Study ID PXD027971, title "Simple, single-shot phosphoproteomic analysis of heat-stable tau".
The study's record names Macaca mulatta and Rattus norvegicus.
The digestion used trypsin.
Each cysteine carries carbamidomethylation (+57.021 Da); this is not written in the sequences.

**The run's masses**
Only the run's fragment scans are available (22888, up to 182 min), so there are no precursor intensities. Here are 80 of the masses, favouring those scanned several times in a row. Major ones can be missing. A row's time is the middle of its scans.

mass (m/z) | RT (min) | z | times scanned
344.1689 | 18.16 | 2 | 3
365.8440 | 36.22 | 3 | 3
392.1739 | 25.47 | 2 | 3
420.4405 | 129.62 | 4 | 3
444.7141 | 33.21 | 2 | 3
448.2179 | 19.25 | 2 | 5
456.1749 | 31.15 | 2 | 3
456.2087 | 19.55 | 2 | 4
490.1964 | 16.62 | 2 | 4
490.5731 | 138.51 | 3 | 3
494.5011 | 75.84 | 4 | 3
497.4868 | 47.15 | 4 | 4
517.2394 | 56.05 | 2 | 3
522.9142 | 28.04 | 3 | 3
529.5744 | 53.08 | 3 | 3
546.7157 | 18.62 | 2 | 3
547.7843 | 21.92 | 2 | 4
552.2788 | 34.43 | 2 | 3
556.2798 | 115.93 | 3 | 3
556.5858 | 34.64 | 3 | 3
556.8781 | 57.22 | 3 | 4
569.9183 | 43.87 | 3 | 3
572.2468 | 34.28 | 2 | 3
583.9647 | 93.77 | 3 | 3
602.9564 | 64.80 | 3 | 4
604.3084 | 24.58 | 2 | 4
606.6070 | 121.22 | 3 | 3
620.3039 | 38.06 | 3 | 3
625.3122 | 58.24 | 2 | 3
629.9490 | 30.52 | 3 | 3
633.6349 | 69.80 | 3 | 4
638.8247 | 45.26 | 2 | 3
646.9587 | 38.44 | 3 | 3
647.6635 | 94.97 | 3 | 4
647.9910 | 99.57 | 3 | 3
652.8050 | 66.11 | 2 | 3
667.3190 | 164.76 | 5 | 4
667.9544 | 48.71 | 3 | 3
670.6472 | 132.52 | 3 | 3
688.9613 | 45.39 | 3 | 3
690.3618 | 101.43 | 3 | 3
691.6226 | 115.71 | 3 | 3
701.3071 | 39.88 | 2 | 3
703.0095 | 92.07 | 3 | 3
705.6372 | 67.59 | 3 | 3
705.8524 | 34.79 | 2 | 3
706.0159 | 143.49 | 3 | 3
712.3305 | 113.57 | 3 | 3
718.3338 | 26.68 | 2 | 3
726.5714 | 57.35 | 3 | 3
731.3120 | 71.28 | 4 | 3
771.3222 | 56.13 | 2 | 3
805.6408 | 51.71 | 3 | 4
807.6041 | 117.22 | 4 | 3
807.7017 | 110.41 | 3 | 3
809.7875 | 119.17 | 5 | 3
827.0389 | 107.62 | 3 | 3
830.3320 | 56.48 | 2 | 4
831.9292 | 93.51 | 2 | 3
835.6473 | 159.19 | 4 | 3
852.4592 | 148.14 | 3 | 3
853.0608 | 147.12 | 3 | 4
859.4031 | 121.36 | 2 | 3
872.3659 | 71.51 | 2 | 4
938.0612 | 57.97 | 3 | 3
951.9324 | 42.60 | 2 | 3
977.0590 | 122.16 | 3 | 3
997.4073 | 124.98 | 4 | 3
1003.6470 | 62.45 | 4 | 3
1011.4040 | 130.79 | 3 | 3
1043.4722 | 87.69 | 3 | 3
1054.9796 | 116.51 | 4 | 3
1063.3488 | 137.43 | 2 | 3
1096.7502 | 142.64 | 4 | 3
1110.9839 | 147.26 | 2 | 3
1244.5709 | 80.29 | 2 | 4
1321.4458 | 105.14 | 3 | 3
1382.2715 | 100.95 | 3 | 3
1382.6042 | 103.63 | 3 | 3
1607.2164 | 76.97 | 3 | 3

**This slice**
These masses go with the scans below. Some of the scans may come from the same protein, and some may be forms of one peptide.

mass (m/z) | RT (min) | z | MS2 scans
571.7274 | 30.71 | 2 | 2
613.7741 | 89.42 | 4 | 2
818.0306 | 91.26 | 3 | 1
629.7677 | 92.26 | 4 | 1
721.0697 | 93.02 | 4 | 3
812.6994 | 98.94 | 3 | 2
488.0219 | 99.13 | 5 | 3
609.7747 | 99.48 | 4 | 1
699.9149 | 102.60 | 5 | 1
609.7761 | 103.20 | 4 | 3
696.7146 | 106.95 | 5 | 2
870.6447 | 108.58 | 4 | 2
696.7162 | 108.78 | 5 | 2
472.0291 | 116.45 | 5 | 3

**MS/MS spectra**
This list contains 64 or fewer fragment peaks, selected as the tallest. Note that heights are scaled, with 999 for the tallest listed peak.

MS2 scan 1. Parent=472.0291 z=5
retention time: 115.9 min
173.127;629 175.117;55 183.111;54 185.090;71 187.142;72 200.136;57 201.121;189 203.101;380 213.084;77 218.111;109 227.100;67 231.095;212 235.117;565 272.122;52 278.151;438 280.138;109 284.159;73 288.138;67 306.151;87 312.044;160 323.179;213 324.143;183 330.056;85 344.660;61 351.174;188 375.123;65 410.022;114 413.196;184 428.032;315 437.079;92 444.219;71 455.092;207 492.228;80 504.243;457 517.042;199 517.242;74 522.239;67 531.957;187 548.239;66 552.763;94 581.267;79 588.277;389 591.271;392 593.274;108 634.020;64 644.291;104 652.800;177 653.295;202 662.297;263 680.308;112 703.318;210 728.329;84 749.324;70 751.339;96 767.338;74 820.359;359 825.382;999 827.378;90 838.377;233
Peak annotations:
- y_2, 278.151
- y_4, 504.243
- y_5, 591.271
- y_6, 728.329
- y_7, 825.382
- y_7 2+, 413.196
- y_9 2+, 517.242
- y_10 2+, 552.763
- y_11 2+, 588.277
- y_12 2+, 652.800
- y_13 2+, 703.318
- b_3, 306.151
- b_4, 492.228
- b_5, 593.274
- b_6, 680.308
- b_7, 751.339
- b_8, 838.377
- y_12-NH3 2+, 644.291
- b_5-H2O 2+, 288.138
- b_6-H2O, 662.297
- b_8-H2O, 820.359
- b_13-H2O 2+, 653.295
- SL-CO internal, 173.127
- SL-H2O internal, 183.111
- SP internal, 185.090
- SL internal, 201.121
- TE-CO internal, 203.101
- TE-H2O internal, 213.084
- PE internal, 227.100
- TE internal, 231.095
- PH internal, 235.117
- EAA internal, 272.122
- AAH internal, 280.138
- HW internal, 324.143
- AAAH internal, 351.174
- PHWT internal, 522.239
- PHSPE internal, 548.239
Match: APHWTSASLTEAAAHPHSPEMK [confident]

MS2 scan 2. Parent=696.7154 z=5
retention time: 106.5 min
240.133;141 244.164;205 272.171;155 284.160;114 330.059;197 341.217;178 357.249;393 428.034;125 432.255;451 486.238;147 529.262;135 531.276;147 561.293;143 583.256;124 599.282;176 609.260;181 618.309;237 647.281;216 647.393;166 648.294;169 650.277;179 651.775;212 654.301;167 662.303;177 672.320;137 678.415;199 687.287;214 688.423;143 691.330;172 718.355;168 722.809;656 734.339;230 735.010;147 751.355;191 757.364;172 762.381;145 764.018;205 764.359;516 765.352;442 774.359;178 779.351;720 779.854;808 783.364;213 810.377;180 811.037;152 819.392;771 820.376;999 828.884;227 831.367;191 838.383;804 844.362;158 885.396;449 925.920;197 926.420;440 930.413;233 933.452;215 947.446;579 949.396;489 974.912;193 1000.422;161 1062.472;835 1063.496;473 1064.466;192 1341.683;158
Compared with scan 1, the neutral mass is about 1123.43 Da heavier. Shared peaks include scan 1's b_7 and b_8. Moved by the same mass, divided by the ion's charge: that scan's y_7 2+ to 974.912 (y_18 2+ here).
Peak annotations:
- y_4, 432.255
- y_5, 561.293
- y_6, 618.309
- y_8, 762.381
- y_9, 819.392
- y_10, 947.446
- y_11, 1062.472
- y_15 2+, 774.359
- y_18 2+, 974.912
- y_18 3+, 650.277
- b_7, 751.355
- b_8, 838.383
- y_10-NH3, 930.413
- y_15-H2O 2+, 765.352
- y_18-H3PO4 2+, 925.920
- b_6-H2O, 662.303
- b_8-H2O, 820.376
- b_9-H2O, 933.452
- b_15-H2O 2+, 757.364
- PEMK internal, 486.238
Match: APHWTSASLTEAAAHPHS[+79.9663]PEMKDQGGSGEGLSR [fairly confident]

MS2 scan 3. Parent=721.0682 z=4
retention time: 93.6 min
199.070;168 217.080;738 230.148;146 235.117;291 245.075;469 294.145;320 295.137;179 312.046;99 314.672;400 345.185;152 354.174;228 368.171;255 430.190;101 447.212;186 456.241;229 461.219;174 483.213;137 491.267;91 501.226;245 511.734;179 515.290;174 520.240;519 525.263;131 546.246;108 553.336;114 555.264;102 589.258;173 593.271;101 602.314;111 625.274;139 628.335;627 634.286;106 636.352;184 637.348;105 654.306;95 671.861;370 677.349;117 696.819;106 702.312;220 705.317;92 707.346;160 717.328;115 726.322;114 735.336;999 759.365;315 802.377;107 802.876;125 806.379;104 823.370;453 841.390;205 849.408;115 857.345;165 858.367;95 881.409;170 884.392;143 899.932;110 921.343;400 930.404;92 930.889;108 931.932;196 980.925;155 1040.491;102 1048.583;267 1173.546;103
Peak annotations:
- y_2, 294.145
- y_4, 520.240
- y_7, 921.343
- y_17 2+, 930.404
- y_18 2+, 980.925
- b_2, 245.075
- b_4, 430.190
- b_5, 501.226
- b_7, 735.336
- b_7 2+, 368.171
- b_9 2+, 511.734
- b_12 2+, 634.286
- b_16 2+, 841.390
- b_19 3+, 654.306
- y_2-CH4SO, 230.148
- y_4-CH4SO, 456.241
- y_5-H3PO4, 589.258
- y_5-H3PO4 2+, 295.137
- y_6-H3PO4, 726.322
- y_7-H3PO4, 823.370
- y_7-CH4SO, 857.345
- y_11-H3PO4, 1173.546
- y_13-H3PO4 2+, 702.312
- y_15-H3PO4 2+, 802.377
- y_17-H3PO4 2+, 881.409
- y_18-H3PO4 2+, 931.932
- b_5-H2O, 483.213
- b_7-H2O, 717.328
- b_10-H2O 2+, 546.246
- b_12-H2O 2+, 625.274
- a_2, 217.080
- a_7, 707.346
- PH internal, 235.117
- y_15-H3PO4 2+ 13C, 802.876
Match: DEGKAPHWTSASLTEAAAHPHS[+79.9663]PEM[+15.9949]K [confident]

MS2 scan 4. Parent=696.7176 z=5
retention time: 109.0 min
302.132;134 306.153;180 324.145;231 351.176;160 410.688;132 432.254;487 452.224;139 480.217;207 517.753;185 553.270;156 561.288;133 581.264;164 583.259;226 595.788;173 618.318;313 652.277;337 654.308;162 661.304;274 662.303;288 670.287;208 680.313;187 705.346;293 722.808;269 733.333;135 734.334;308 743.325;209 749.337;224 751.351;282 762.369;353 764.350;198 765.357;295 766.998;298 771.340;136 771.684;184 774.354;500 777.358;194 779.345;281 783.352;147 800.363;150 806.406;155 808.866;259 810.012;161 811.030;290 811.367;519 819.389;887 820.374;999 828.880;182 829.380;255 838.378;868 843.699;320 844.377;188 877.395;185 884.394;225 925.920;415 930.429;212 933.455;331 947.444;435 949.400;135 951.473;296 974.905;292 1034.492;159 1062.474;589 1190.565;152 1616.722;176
The same precursor as scan 2, but 3 min later. Recurring here: scan 2's y_5, y_6, y_8, y_9, y_10, y_11, y_15 2+ and y_18 2+.
Peak annotations:
- y_4, 432.254
- y_5, 561.288
- y_6, 618.318
- y_7, 705.346
- y_8, 762.369
- y_9, 819.389
- y_10, 947.444
- y_11, 1062.474
- y_12, 1190.565
- y_12 2+, 595.788
- y_13 2+, 661.304
- y_15 2+, 774.354
- y_18 2+, 974.905
- y_21 3+, 743.325
- y_22 3+, 766.998
- y_23 3+, 810.012
- y_24 3+, 843.699
- b_3, 306.153
- b_6, 680.313
- b_7, 751.351
- b_8, 838.378
- b_9, 951.473
- y_10-NH3, 930.429
- y_15-H2O 2+, 765.357
- y_16-H3PO4, 1616.722
- y_16-H3PO4 2+, 808.866
- y_17-H3PO4 2+, 877.395
- y_18-H3PO4 2+, 925.920
- b_6-H2O, 662.303
- b_7-H2O, 733.333
- b_8-H2O, 820.374
- b_8-H2O 2+, 410.688
- b_9-H2O, 933.455
- b_10-H2O, 1034.492
- b_10-H2O 2+, 517.753
- TEA internal, 302.132
- HW internal, 324.145
- AAAH internal, 351.176
Match: APHWTSASLTEAAAHPHS[+79.9663]PEMKDQGGSGEGLSR [confident]

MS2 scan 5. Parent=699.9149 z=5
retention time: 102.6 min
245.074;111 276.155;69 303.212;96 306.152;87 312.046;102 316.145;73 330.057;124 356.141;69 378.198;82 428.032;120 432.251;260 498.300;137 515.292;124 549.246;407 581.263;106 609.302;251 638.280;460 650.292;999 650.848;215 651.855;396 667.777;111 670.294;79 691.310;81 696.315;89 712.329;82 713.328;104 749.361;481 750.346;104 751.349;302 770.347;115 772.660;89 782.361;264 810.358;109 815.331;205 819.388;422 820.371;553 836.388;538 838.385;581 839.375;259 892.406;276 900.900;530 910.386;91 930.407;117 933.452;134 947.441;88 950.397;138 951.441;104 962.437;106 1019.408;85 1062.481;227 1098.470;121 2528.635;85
Relative to scan 4, this peptide measures about 15.99 Da heavier. The peaks in common include scan 4's b_3, b_7, b_8, y_4, y_9, y_10 and y_11. Moved by the same mass, divided by the ion's charge: scan 4's y_15 2+ to 782.361, y_23 3+ to 815.331.
Peak annotations:
- y_4, 432.251
- y_9, 819.388
- y_10, 947.441
- y_11, 1062.481
- y_15 2+, 782.361
- y_23 3+, 815.331
- b_3, 306.152
- b_7, 751.349
- b_8, 838.385
- y_10-NH3, 930.407
- b_8-H2O, 820.371
- b_9-H2O, 933.452
- parent-H2O 5+, 696.315
Match: APHWTSASLTEAAAHPHS[+79.9663]PEM[+15.9949]KDQGGSGEGLSR [leaning] or APHWTSASLT[+79.9663]EAAAHPHSPEM[+15.9949]KDQGGSGEGLSR [doubtful]
The doubt is over which residue is modified.

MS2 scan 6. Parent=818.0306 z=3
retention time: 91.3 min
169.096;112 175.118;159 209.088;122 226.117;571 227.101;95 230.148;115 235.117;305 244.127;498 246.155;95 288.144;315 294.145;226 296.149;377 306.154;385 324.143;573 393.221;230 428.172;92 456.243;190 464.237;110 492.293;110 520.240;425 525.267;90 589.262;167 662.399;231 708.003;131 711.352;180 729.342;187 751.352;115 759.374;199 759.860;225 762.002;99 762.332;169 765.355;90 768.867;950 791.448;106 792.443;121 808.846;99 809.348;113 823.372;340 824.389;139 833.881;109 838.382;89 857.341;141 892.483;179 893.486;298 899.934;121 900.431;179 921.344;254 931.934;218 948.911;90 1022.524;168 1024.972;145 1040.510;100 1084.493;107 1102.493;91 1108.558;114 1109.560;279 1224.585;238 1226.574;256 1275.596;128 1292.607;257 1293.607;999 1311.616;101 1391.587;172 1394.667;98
Relative to scan 3, the neutral mass is about 429.17 Da lighter. Shared peaks include that scan's y_2, y_4 and y_7. Shifted by that mass: that scan's b_7 to 306.154 (b_3 here).
Peak annotations:
- y_2, 294.145
- y_4, 520.240
- y_7, 921.344
- y_20 3+, 762.002
- b_2, 169.096
- b_3, 306.154
- b_7, 751.352
- b_8, 838.382
- b_14, 1394.667
- y_2-CH4SO, 230.148
- y_4-CH4SO, 456.243
- y_5-H3PO4, 589.262
- y_7-H3PO4, 823.372
- y_10-H3PO4, 1102.493
- y_18-H3PO4 2+, 931.934
- y_19-H3PO4 2+, 1024.972
- b_3-H2O, 288.144
- y_20 3+ 13C, 762.332
Match: APHWTSASLTEAAAHPHS[+79.9663]PEM[+15.9949]K [confident]

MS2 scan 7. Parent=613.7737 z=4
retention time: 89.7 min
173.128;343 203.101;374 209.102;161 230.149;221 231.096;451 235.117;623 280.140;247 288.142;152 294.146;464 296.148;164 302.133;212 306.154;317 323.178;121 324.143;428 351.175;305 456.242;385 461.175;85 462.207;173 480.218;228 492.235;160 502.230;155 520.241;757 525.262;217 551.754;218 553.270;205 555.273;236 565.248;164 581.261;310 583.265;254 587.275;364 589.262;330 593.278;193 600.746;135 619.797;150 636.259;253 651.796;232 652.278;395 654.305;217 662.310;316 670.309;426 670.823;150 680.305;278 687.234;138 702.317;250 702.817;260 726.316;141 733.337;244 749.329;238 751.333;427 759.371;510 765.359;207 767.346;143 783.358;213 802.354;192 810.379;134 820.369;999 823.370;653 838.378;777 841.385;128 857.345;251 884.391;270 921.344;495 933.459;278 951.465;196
Same neutral mass as scan 6, at another charge, but 2 min earlier. Shared peaks include that scan's b_3, b_8, y_2, y_4 and y_7.
Peak annotations:
- y_2, 294.146
- y_4, 520.241
- y_5, 687.234
- y_7, 921.344
- y_7 2+, 461.175
- y_10 2+, 600.746
- y_11 2+, 636.259
- b_3, 306.154
- b_4, 492.235
- b_5, 593.278
- b_6, 680.305
- b_7, 751.333
- b_8, 838.378
- b_9, 951.465
- b_13 2+, 662.310
- y_2-CH4SO, 230.149
- y_4-CH4SO, 456.242
- y_4-H2O, 502.230
- y_5-H3PO4, 589.262
- y_6-H3PO4, 726.316
- y_7-H3PO4, 823.370
- y_7-CH4SO, 857.345
- y_10-H3PO4 2+, 551.754
- y_11-H3PO4 2+, 587.275
- y_12-H3PO4 2+, 651.796
- y_13-H3PO4 2+, 702.317
- b_3-H2O, 288.142
- b_7-H2O, 733.337
- b_8-H2O, 820.369
- b_9-H2O, 933.459
- a_8, 810.379
- TE-CO internal, 203.101
- AH internal, 209.102
- TE internal, 231.096
- PH internal, 235.117
- AAH internal, 280.140
- HW-CO internal, 296.148
- TEA internal, 302.133
- HW internal, 324.143
- AAAH internal, 351.175
- y_13-H3PO4 2+ 13C, 702.817
Match: APHWTSASLTEAAAHPHS[+79.9663]PEM[+15.9949]K [confident]

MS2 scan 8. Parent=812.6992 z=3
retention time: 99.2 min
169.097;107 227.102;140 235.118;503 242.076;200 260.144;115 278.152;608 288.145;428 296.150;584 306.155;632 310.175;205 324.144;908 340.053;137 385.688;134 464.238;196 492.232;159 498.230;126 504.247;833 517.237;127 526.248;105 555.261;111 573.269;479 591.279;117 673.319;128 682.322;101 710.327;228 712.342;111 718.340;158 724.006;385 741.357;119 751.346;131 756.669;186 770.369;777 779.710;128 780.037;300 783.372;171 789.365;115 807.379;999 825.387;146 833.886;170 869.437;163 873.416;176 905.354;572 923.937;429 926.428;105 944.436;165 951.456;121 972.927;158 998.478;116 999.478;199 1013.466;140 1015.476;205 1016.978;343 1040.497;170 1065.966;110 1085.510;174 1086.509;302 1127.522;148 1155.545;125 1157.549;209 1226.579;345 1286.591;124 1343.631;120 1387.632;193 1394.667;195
Relative to scan 7, this peptide measures about 15.99 Da lighter. The peaks in common include that scan's b_3, b_4, b_7 and b_9. Moved by the same mass: that scan's y_2 to 278.152, y_4 to 504.247, y_7 to 905.354.
Peak annotations:
- y_2, 278.152
- y_4, 504.247
- y_7, 905.354
- y_18 2+, 972.927
- y_19 2+, 1065.966
- y_20 3+, 756.669
- b_2, 169.097
- b_3, 306.155
- b_4, 492.232
- b_7, 751.346
- b_9, 951.456
- b_11 2+, 591.279
- b_14, 1394.667
- y_2-H2O, 260.144
- y_5-H3PO4, 573.269
- y_6-H3PO4, 710.327
- y_7-H3PO4, 807.379
- y_8-H3PO4, 944.436
- y_9-H3PO4, 1015.476
- y_10-H3PO4, 1086.509
- y_11-H3PO4, 1157.549
- y_12-H3PO4, 1286.591
- y_13-H3PO4, 1387.632
- y_17-H3PO4 2+, 873.416
- y_18-H3PO4 2+, 923.937
- y_19-H3PO4 2+, 1016.978
- y_20-H3PO4 2+, 1085.510
- b_3-H2O, 288.145
- a_4, 464.238
- parent-H3PO4 3+, 780.037
- PE internal, 227.102
- PH internal, 235.118
- HW-CO internal, 296.150
- HW internal, 324.144
Match: APHWTSASLTEAAAHPHS[+79.9663]PEMK [confident]

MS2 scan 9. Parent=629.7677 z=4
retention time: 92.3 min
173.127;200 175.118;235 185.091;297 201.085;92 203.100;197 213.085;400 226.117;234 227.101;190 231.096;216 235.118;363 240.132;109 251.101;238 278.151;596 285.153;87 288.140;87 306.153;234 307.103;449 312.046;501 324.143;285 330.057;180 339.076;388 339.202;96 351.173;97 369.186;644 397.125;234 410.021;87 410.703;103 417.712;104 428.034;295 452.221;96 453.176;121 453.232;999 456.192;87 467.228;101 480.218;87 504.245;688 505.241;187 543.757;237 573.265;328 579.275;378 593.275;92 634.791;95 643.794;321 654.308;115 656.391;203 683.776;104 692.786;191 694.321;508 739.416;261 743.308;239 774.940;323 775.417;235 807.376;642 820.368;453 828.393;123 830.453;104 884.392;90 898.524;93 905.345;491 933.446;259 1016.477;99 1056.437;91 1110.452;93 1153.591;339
Compared with scan 8, this peptide measures about 79.97 Da heavier. The peaks in common include scan 8's b_3, y_2, y_4 and y_7.
Peak annotations:
- y_2, 278.151
- y_4, 504.245
- y_7, 905.345
- y_7 2+, 453.176
- y_12 2+, 692.786
- y_13 2+, 743.308
- b_3, 306.153
- b_5, 593.275
- y_5-H3PO4, 573.265
- y_7-H3PO4, 807.376
- y_10-H3PO4 2+, 543.757
- y_11-H3PO4 2+, 579.275
- y_12-H3PO4 2+, 643.794
- y_12-H2O 2+, 683.776
- y_13-H3PO4 2+, 694.321
- b_5-H2O 2+, 288.140
- b_8-H3PO4, 820.368
- b_9-H3PO4, 933.446
- b_9-H3PO4 2+, 467.228
- AAAH internal, 351.173
Match: APHWTS[+79.9663]ASLTEAAAHPHS[+79.9663]PEMK [leaning] or APHWTSAS[+79.9663]LTEAAAHPHS[+79.9663]PEMK [doubtful] or APHWT[+79.9663]SASLTEAAAHPHS[+79.9663]PEMK [doubtful]
The doubt is over which residue is modified.

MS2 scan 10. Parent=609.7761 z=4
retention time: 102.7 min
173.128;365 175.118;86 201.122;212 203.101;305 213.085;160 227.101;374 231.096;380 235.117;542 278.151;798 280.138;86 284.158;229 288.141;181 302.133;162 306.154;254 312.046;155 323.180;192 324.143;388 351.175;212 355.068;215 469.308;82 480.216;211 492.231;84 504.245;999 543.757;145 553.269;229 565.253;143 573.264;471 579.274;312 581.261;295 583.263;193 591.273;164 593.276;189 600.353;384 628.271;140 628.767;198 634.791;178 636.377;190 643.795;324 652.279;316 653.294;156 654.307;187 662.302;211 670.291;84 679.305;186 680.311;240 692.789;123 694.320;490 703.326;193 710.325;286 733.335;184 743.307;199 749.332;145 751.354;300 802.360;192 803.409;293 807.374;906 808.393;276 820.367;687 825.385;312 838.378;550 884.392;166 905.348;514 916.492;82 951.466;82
The same neutral mass as scan 8, at another charge, but 3 min later. Recurring here: that scan's b_3, b_4, b_7, b_9, b_11 2+, y_2, y_4 and y_7.
Peak annotations:
- y_2, 278.151
- y_4, 504.245
- y_7, 905.348
- y_11 2+, 628.271
- y_12 2+, 692.789
- y_13 2+, 743.307
- b_3, 306.154
- b_4, 492.231
- b_5, 593.276
- b_6, 680.311
- b_7, 751.354
- b_8, 838.378
- b_9, 951.466
- b_11 2+, 591.273
- y_5-H3PO4, 573.264
- y_6-H3PO4, 710.325
- y_7-H3PO4, 807.374
- y_10-H3PO4 2+, 543.757
- y_11-H3PO4 2+, 579.274
- y_12-H3PO4 2+, 643.795
- y_13-H3PO4 2+, 694.320
- b_3-H2O, 288.141
- b_6-H2O, 662.302
- b_7-H2O, 733.335
- b_8-H2O, 820.367
- SL-CO internal, 173.128
- SL internal, 201.122
- TE-CO internal, 203.101
- TE-H2O internal, 213.085
- PE internal, 227.101
- TE internal, 231.096
- PH internal, 235.117
- AAH internal, 280.138
- TEA internal, 302.133
- HW internal, 324.143
- AAAH internal, 351.175
- y_11 2+ 13C, 628.767
Match: APHWTSASLTEAAAHPHS[+79.9663]PEMK [confident]

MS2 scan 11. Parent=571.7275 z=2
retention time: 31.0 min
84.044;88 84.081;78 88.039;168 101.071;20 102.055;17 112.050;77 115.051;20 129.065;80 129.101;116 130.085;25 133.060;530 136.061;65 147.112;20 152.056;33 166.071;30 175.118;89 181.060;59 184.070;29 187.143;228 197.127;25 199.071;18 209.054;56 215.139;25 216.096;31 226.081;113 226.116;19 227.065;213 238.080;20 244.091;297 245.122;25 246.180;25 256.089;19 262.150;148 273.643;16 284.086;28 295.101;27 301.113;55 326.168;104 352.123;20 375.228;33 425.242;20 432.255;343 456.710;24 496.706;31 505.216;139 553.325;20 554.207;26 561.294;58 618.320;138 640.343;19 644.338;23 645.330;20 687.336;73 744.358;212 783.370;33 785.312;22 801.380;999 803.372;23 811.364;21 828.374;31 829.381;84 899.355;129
Relative to scan 2, this peptide measures about 2337.10 Da lighter. Recurring here: that scan's y_4, y_5 and y_6.
Peak annotations:
- y_1, 175.118
- y_2, 262.150
- y_3, 375.228
- y_4, 432.255
- y_5, 561.294
- y_6, 618.320
- y_7, 785.312
- y_9, 899.355
- b_2, 244.091
- b_3, 301.113
- y_2-NH3, 245.122
- y_7-H3PO4, 687.336
- y_8-H3PO4, 744.358
- y_9-H3PO4, 801.380
- b_2-H2O, 226.081
- b_2-NH3, 227.065
- b_3-NH3, 284.086
- a_1, 88.039
- a_2, 216.096
- GG internal, 115.051
- E-H2O immonium, 84.044
- Q immonium, 101.071
- E immonium, 102.055
Match: DQGGS[+79.9663]GEGLSR [confident]

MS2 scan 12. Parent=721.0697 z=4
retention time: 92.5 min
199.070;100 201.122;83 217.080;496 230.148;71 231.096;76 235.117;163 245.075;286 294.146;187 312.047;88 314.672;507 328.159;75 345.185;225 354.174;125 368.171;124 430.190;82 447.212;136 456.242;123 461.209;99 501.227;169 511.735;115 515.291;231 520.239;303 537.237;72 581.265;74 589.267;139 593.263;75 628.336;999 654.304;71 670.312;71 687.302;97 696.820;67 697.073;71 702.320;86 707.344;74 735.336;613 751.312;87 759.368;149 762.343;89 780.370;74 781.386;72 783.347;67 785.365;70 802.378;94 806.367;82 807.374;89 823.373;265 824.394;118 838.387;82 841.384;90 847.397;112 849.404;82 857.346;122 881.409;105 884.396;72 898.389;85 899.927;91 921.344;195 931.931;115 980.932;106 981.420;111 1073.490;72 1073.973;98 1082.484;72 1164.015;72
Same precursor as scan 3. Shared peaks include scan 3's b_7, b_7 2+, b_9 2+, b_16 2+, b_19 3+, y_2, y_4 and y_7.
Peak annotations:
- y_2, 294.146
- y_4, 520.239
- y_7, 921.344
- y_13 2+, 751.312
- b_2, 245.075
- b_4, 430.190
- b_5, 501.227
- b_7, 735.336
- b_7 2+, 368.171
- b_8 2+, 461.209
- b_9 2+, 511.735
- b_16 2+, 841.384
- b_19 3+, 654.304
- y_2-CH4SO, 230.148
- y_4-CH4SO, 456.242
- y_5-H3PO4, 589.267
- y_7-H3PO4, 823.373
- y_7-CH4SO, 857.346
- y_13-H3PO4 2+, 702.320
- y_15-H3PO4 2+, 802.378
- y_17-H3PO4 2+, 881.409
- y_18-H3PO4 2+, 931.931
- a_2, 217.080
- a_7, 707.344
- SL internal, 201.122
- TE internal, 231.096
- PH internal, 235.117
Match: DEGKAPHWTSASLTEAAAHPHS[+79.9663]PEM[+15.9949]K [confident]

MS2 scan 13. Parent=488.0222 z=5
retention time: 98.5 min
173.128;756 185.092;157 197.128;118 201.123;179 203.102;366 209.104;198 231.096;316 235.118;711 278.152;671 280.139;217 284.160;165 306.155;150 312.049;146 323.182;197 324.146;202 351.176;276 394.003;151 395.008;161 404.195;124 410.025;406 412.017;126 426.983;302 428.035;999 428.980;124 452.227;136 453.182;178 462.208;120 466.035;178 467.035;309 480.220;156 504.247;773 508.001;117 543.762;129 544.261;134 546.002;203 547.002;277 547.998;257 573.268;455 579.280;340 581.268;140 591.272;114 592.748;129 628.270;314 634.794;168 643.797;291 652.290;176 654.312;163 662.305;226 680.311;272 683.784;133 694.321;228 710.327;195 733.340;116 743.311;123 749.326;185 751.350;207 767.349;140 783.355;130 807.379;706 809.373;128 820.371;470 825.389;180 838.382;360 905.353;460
The same neutral mass as scan 10, at another charge, but 4 min earlier. The peaks in common include that scan's b_6, b_7, b_8, y_2, y_4, y_7, y_11 2+ and y_13 2+.
Peak annotations:
- y_2, 278.152
- y_4, 504.247
- y_7, 905.353
- y_7 2+, 453.182
- y_10 2+, 592.748
- y_11 2+, 628.270
- y_13 2+, 743.311
- b_3, 306.155
- b_6, 680.311
- b_7, 751.350
- b_8, 838.382
- y_5-H3PO4, 573.268
- y_6-H3PO4, 710.327
- y_7-H3PO4, 807.379
- y_7-H3PO4 2+, 404.195
- y_10-H3PO4 2+, 543.762
- y_11-H3PO4 2+, 579.280
- y_12-H3PO4 2+, 643.797
- y_12-H2O 2+, 683.784
- y_13-H3PO4 2+, 694.321
- b_6-H2O, 662.305
- b_7-H2O, 733.340
- b_8-H2O, 820.371
- SL-CO internal, 173.128
- SL internal, 201.123
- TE-CO internal, 203.102
- AH internal, 209.104
- TE internal, 231.096
- PH internal, 235.118
- AAH internal, 280.139
- HW internal, 324.146
- AAAH internal, 351.176
- y_10-H3PO4 2+ 13C, 544.261
Match: APHWTSASLTEAAAHPHS[+79.9663]PEMK [confident]

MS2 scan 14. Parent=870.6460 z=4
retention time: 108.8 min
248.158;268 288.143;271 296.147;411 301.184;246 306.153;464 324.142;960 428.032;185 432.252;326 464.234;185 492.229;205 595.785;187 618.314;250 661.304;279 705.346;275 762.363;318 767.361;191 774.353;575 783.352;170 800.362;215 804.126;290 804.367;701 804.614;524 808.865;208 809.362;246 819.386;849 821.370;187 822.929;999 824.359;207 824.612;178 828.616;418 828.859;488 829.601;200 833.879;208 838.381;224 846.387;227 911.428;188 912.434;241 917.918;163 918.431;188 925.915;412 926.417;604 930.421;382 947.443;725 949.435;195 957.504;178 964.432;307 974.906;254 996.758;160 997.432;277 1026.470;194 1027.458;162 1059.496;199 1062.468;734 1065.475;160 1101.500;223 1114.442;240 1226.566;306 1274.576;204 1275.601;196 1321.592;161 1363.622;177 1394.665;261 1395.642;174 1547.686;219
The same neutral mass as scan 4, in a different charge state and at about the same time. Shared peaks include scan 4's y_8, y_9, y_10, y_11, y_12 2+, y_13 2+, y_15 2+ and y_18 2+.
Peak annotations:
- y_4, 432.252
- y_6, 618.314
- y_7, 705.346
- y_8, 762.363
- y_9, 819.386
- y_10, 947.443
- y_11, 1062.468
- y_12 2+, 595.785
- y_13, 1321.592
- y_13 2+, 661.304
- y_15, 1547.686
- y_15 2+, 774.353
- y_18 2+, 974.906
- y_29 3+, 996.758
- b_3, 306.153
- b_4, 492.229
- b_8, 838.381
- b_14, 1394.665
- y_10-NH3, 930.421
- y_16-H3PO4 2+, 808.865
- y_18-H3PO4 2+, 925.915
- y_21-H3PO4 2+, 1065.475
- b_3-H2O, 288.143
- b_18-H3PO4 2+, 917.918
- a_4, 464.234
- HW-CO internal, 296.147
- HW internal, 324.142
- y_16-H3PO4 2+ 13C, 809.362
- y_18-H3PO4 2+ 13C, 926.417
Match: APHWTSASLTEAAAHPHS[+79.9663]PEMKDQGGSGEGLSR [confident]

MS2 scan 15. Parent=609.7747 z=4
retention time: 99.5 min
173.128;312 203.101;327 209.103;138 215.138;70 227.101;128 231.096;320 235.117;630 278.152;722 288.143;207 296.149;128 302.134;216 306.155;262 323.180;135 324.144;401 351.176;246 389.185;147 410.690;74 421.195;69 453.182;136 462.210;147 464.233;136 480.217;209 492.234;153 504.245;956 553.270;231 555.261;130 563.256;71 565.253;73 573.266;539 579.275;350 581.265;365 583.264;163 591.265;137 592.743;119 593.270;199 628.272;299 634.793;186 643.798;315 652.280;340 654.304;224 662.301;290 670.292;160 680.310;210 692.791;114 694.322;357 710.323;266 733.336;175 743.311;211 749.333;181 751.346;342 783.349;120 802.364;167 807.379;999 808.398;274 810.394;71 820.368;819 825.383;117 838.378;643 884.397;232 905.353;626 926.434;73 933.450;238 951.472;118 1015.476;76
The same neutral mass as scan 13, in a different charge state. The peaks in common include that scan's b_8, y_2, y_4, y_7, y_7 2+, y_10 2+, y_11 2+ and y_13 2+.
Peak annotations:
- y_2, 278.152
- y_4, 504.245
- y_7, 905.353
- y_7 2+, 453.182
- y_10 2+, 592.743
- y_11 2+, 628.272
- y_12 2+, 692.791
- y_13 2+, 743.311
- b_3, 306.155
- b_4, 492.234
- b_6, 680.310
- b_7, 751.346
- b_8, 838.378
- b_9, 951.472
- y_3-H2O, 389.185
- y_5-H3PO4, 573.266
- y_6-H3PO4, 710.323
- y_7-H3PO4, 807.379
- y_9-H3PO4, 1015.476
- y_11-H3PO4 2+, 579.275
- y_12-H3PO4 2+, 643.798
- y_13-H3PO4 2+, 694.322
- b_3-H2O, 288.143
- b_6-H2O, 662.301
- b_7-H2O, 733.336
- b_8-H2O, 820.368
- b_8-H2O 2+, 410.690
- b_9-H2O, 933.450
- TE-CO internal, 203.101
- AH internal, 209.103
- LT internal, 215.138
- PE internal, 227.101
- TE internal, 231.096
- PH internal, 235.117
- HW-CO internal, 296.149
- TEA internal, 302.134
- HW internal, 324.144
- AAAH internal, 351.176
- PHW internal, 421.195
Match: APHWTSASLTEAAAHPHS[+79.9663]PEMK [confident]

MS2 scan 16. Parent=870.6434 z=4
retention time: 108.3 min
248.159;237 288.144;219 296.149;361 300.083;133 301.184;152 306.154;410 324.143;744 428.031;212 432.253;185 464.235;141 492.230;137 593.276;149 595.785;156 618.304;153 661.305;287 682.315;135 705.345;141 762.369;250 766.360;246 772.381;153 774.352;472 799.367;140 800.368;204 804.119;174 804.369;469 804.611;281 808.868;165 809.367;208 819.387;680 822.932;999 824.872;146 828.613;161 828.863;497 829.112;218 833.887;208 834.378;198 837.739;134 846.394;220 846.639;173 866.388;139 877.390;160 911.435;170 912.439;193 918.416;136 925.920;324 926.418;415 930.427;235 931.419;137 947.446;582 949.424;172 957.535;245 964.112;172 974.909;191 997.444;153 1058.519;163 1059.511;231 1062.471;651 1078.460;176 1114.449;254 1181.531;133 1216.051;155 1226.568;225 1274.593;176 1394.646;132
The same neutral mass as scan 2, at another charge, but 2 min later. Recurring here: that scan's y_4, y_8, y_9, y_10, y_11, y_15 2+ and y_18 2+.
Peak annotations:
- y_4, 432.253
- y_7, 705.345
- y_8, 762.369
- y_9, 819.387
- y_10, 947.446
- y_11, 1062.471
- y_12 2+, 595.785
- y_13 2+, 661.305
- y_15 2+, 774.352
- y_18 2+, 974.909
- y_31 4+, 828.613
- b_3, 306.154
- b_4, 492.230
- b_5, 593.276
- b_14, 1394.646
- b_15 2+, 766.360
- y_10-NH3, 930.427
- y_16-H3PO4 2+, 808.868
- y_17-H3PO4 2+, 877.390
- y_18-H3PO4 2+, 925.920
- y_24-H3PO4 2+, 1216.051
- b_3-H2O, 288.144
- a_4, 464.235
- y_16-H3PO4 2+ 13C, 809.367
- y_31 4+ 13C, 828.863
- y_31 4+ 13C2, 829.112
- y_18-H3PO4 2+ 13C, 926.418
Match: APHWTSASLTEAAAHPHS[+79.9663]PEMKDQGGSGEGLSR [confident]

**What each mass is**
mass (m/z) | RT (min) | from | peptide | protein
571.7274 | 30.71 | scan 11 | DQGGS[+79.9663]GEGLSR | Map2
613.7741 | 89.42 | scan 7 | APHWTSASLTEAAAHPHS[+79.9663]PEM[+15.9949]K | Map2
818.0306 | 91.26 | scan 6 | APHWTSASLTEAAAHPHS[+79.9663]PEM[+15.9949]K | Map2
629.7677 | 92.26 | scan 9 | APHWTS[+79.9663]ASLTEAAAHPHS[+79.9663]PEMK (site uncertain) | Map2
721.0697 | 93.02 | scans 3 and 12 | DEGKAPHWTSASLTEAAAHPHS[+79.9663]PEM[+15.9949]K | Map2
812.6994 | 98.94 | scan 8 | APHWTSASLTEAAAHPHS[+79.9663]PEMK | Map2
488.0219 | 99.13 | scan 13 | APHWTSASLTEAAAHPHS[+79.9663]PEMK | Map2
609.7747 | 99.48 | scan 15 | APHWTSASLTEAAAHPHS[+79.9663]PEMK | Map2
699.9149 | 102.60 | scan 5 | APHWTSASLTEAAAHPHS[+79.9663]PEM[+15.9949]KDQGGSGEGLSR (site uncertain) | Map2
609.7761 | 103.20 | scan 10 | APHWTSASLTEAAAHPHS[+79.9663]PEMK | Map2
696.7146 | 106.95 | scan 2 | APHWTSASLTEAAAHPHS[+79.9663]PEMKDQGGSGEGLSR | Map2
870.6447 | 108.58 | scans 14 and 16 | APHWTSASLTEAAAHPHS[+79.9663]PEMKDQGGSGEGLSR | Map2
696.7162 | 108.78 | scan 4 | APHWTSASLTEAAAHPHS[+79.9663]PEMKDQGGSGEGLSR | Map2
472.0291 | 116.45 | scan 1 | APHWTSASLTEAAAHPHSPEMK | Map2

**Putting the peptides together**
- Scans 1, 2, 3, 4, 5, 6, 7, 8, 9, 10, 11, 12, 13, 14, 15 and 16: 4 peptides of Microtubule-associated protein 2 (Map2, P15146, Rattus norvegicus). These scans cover residues 7-43 of its 1861 residues.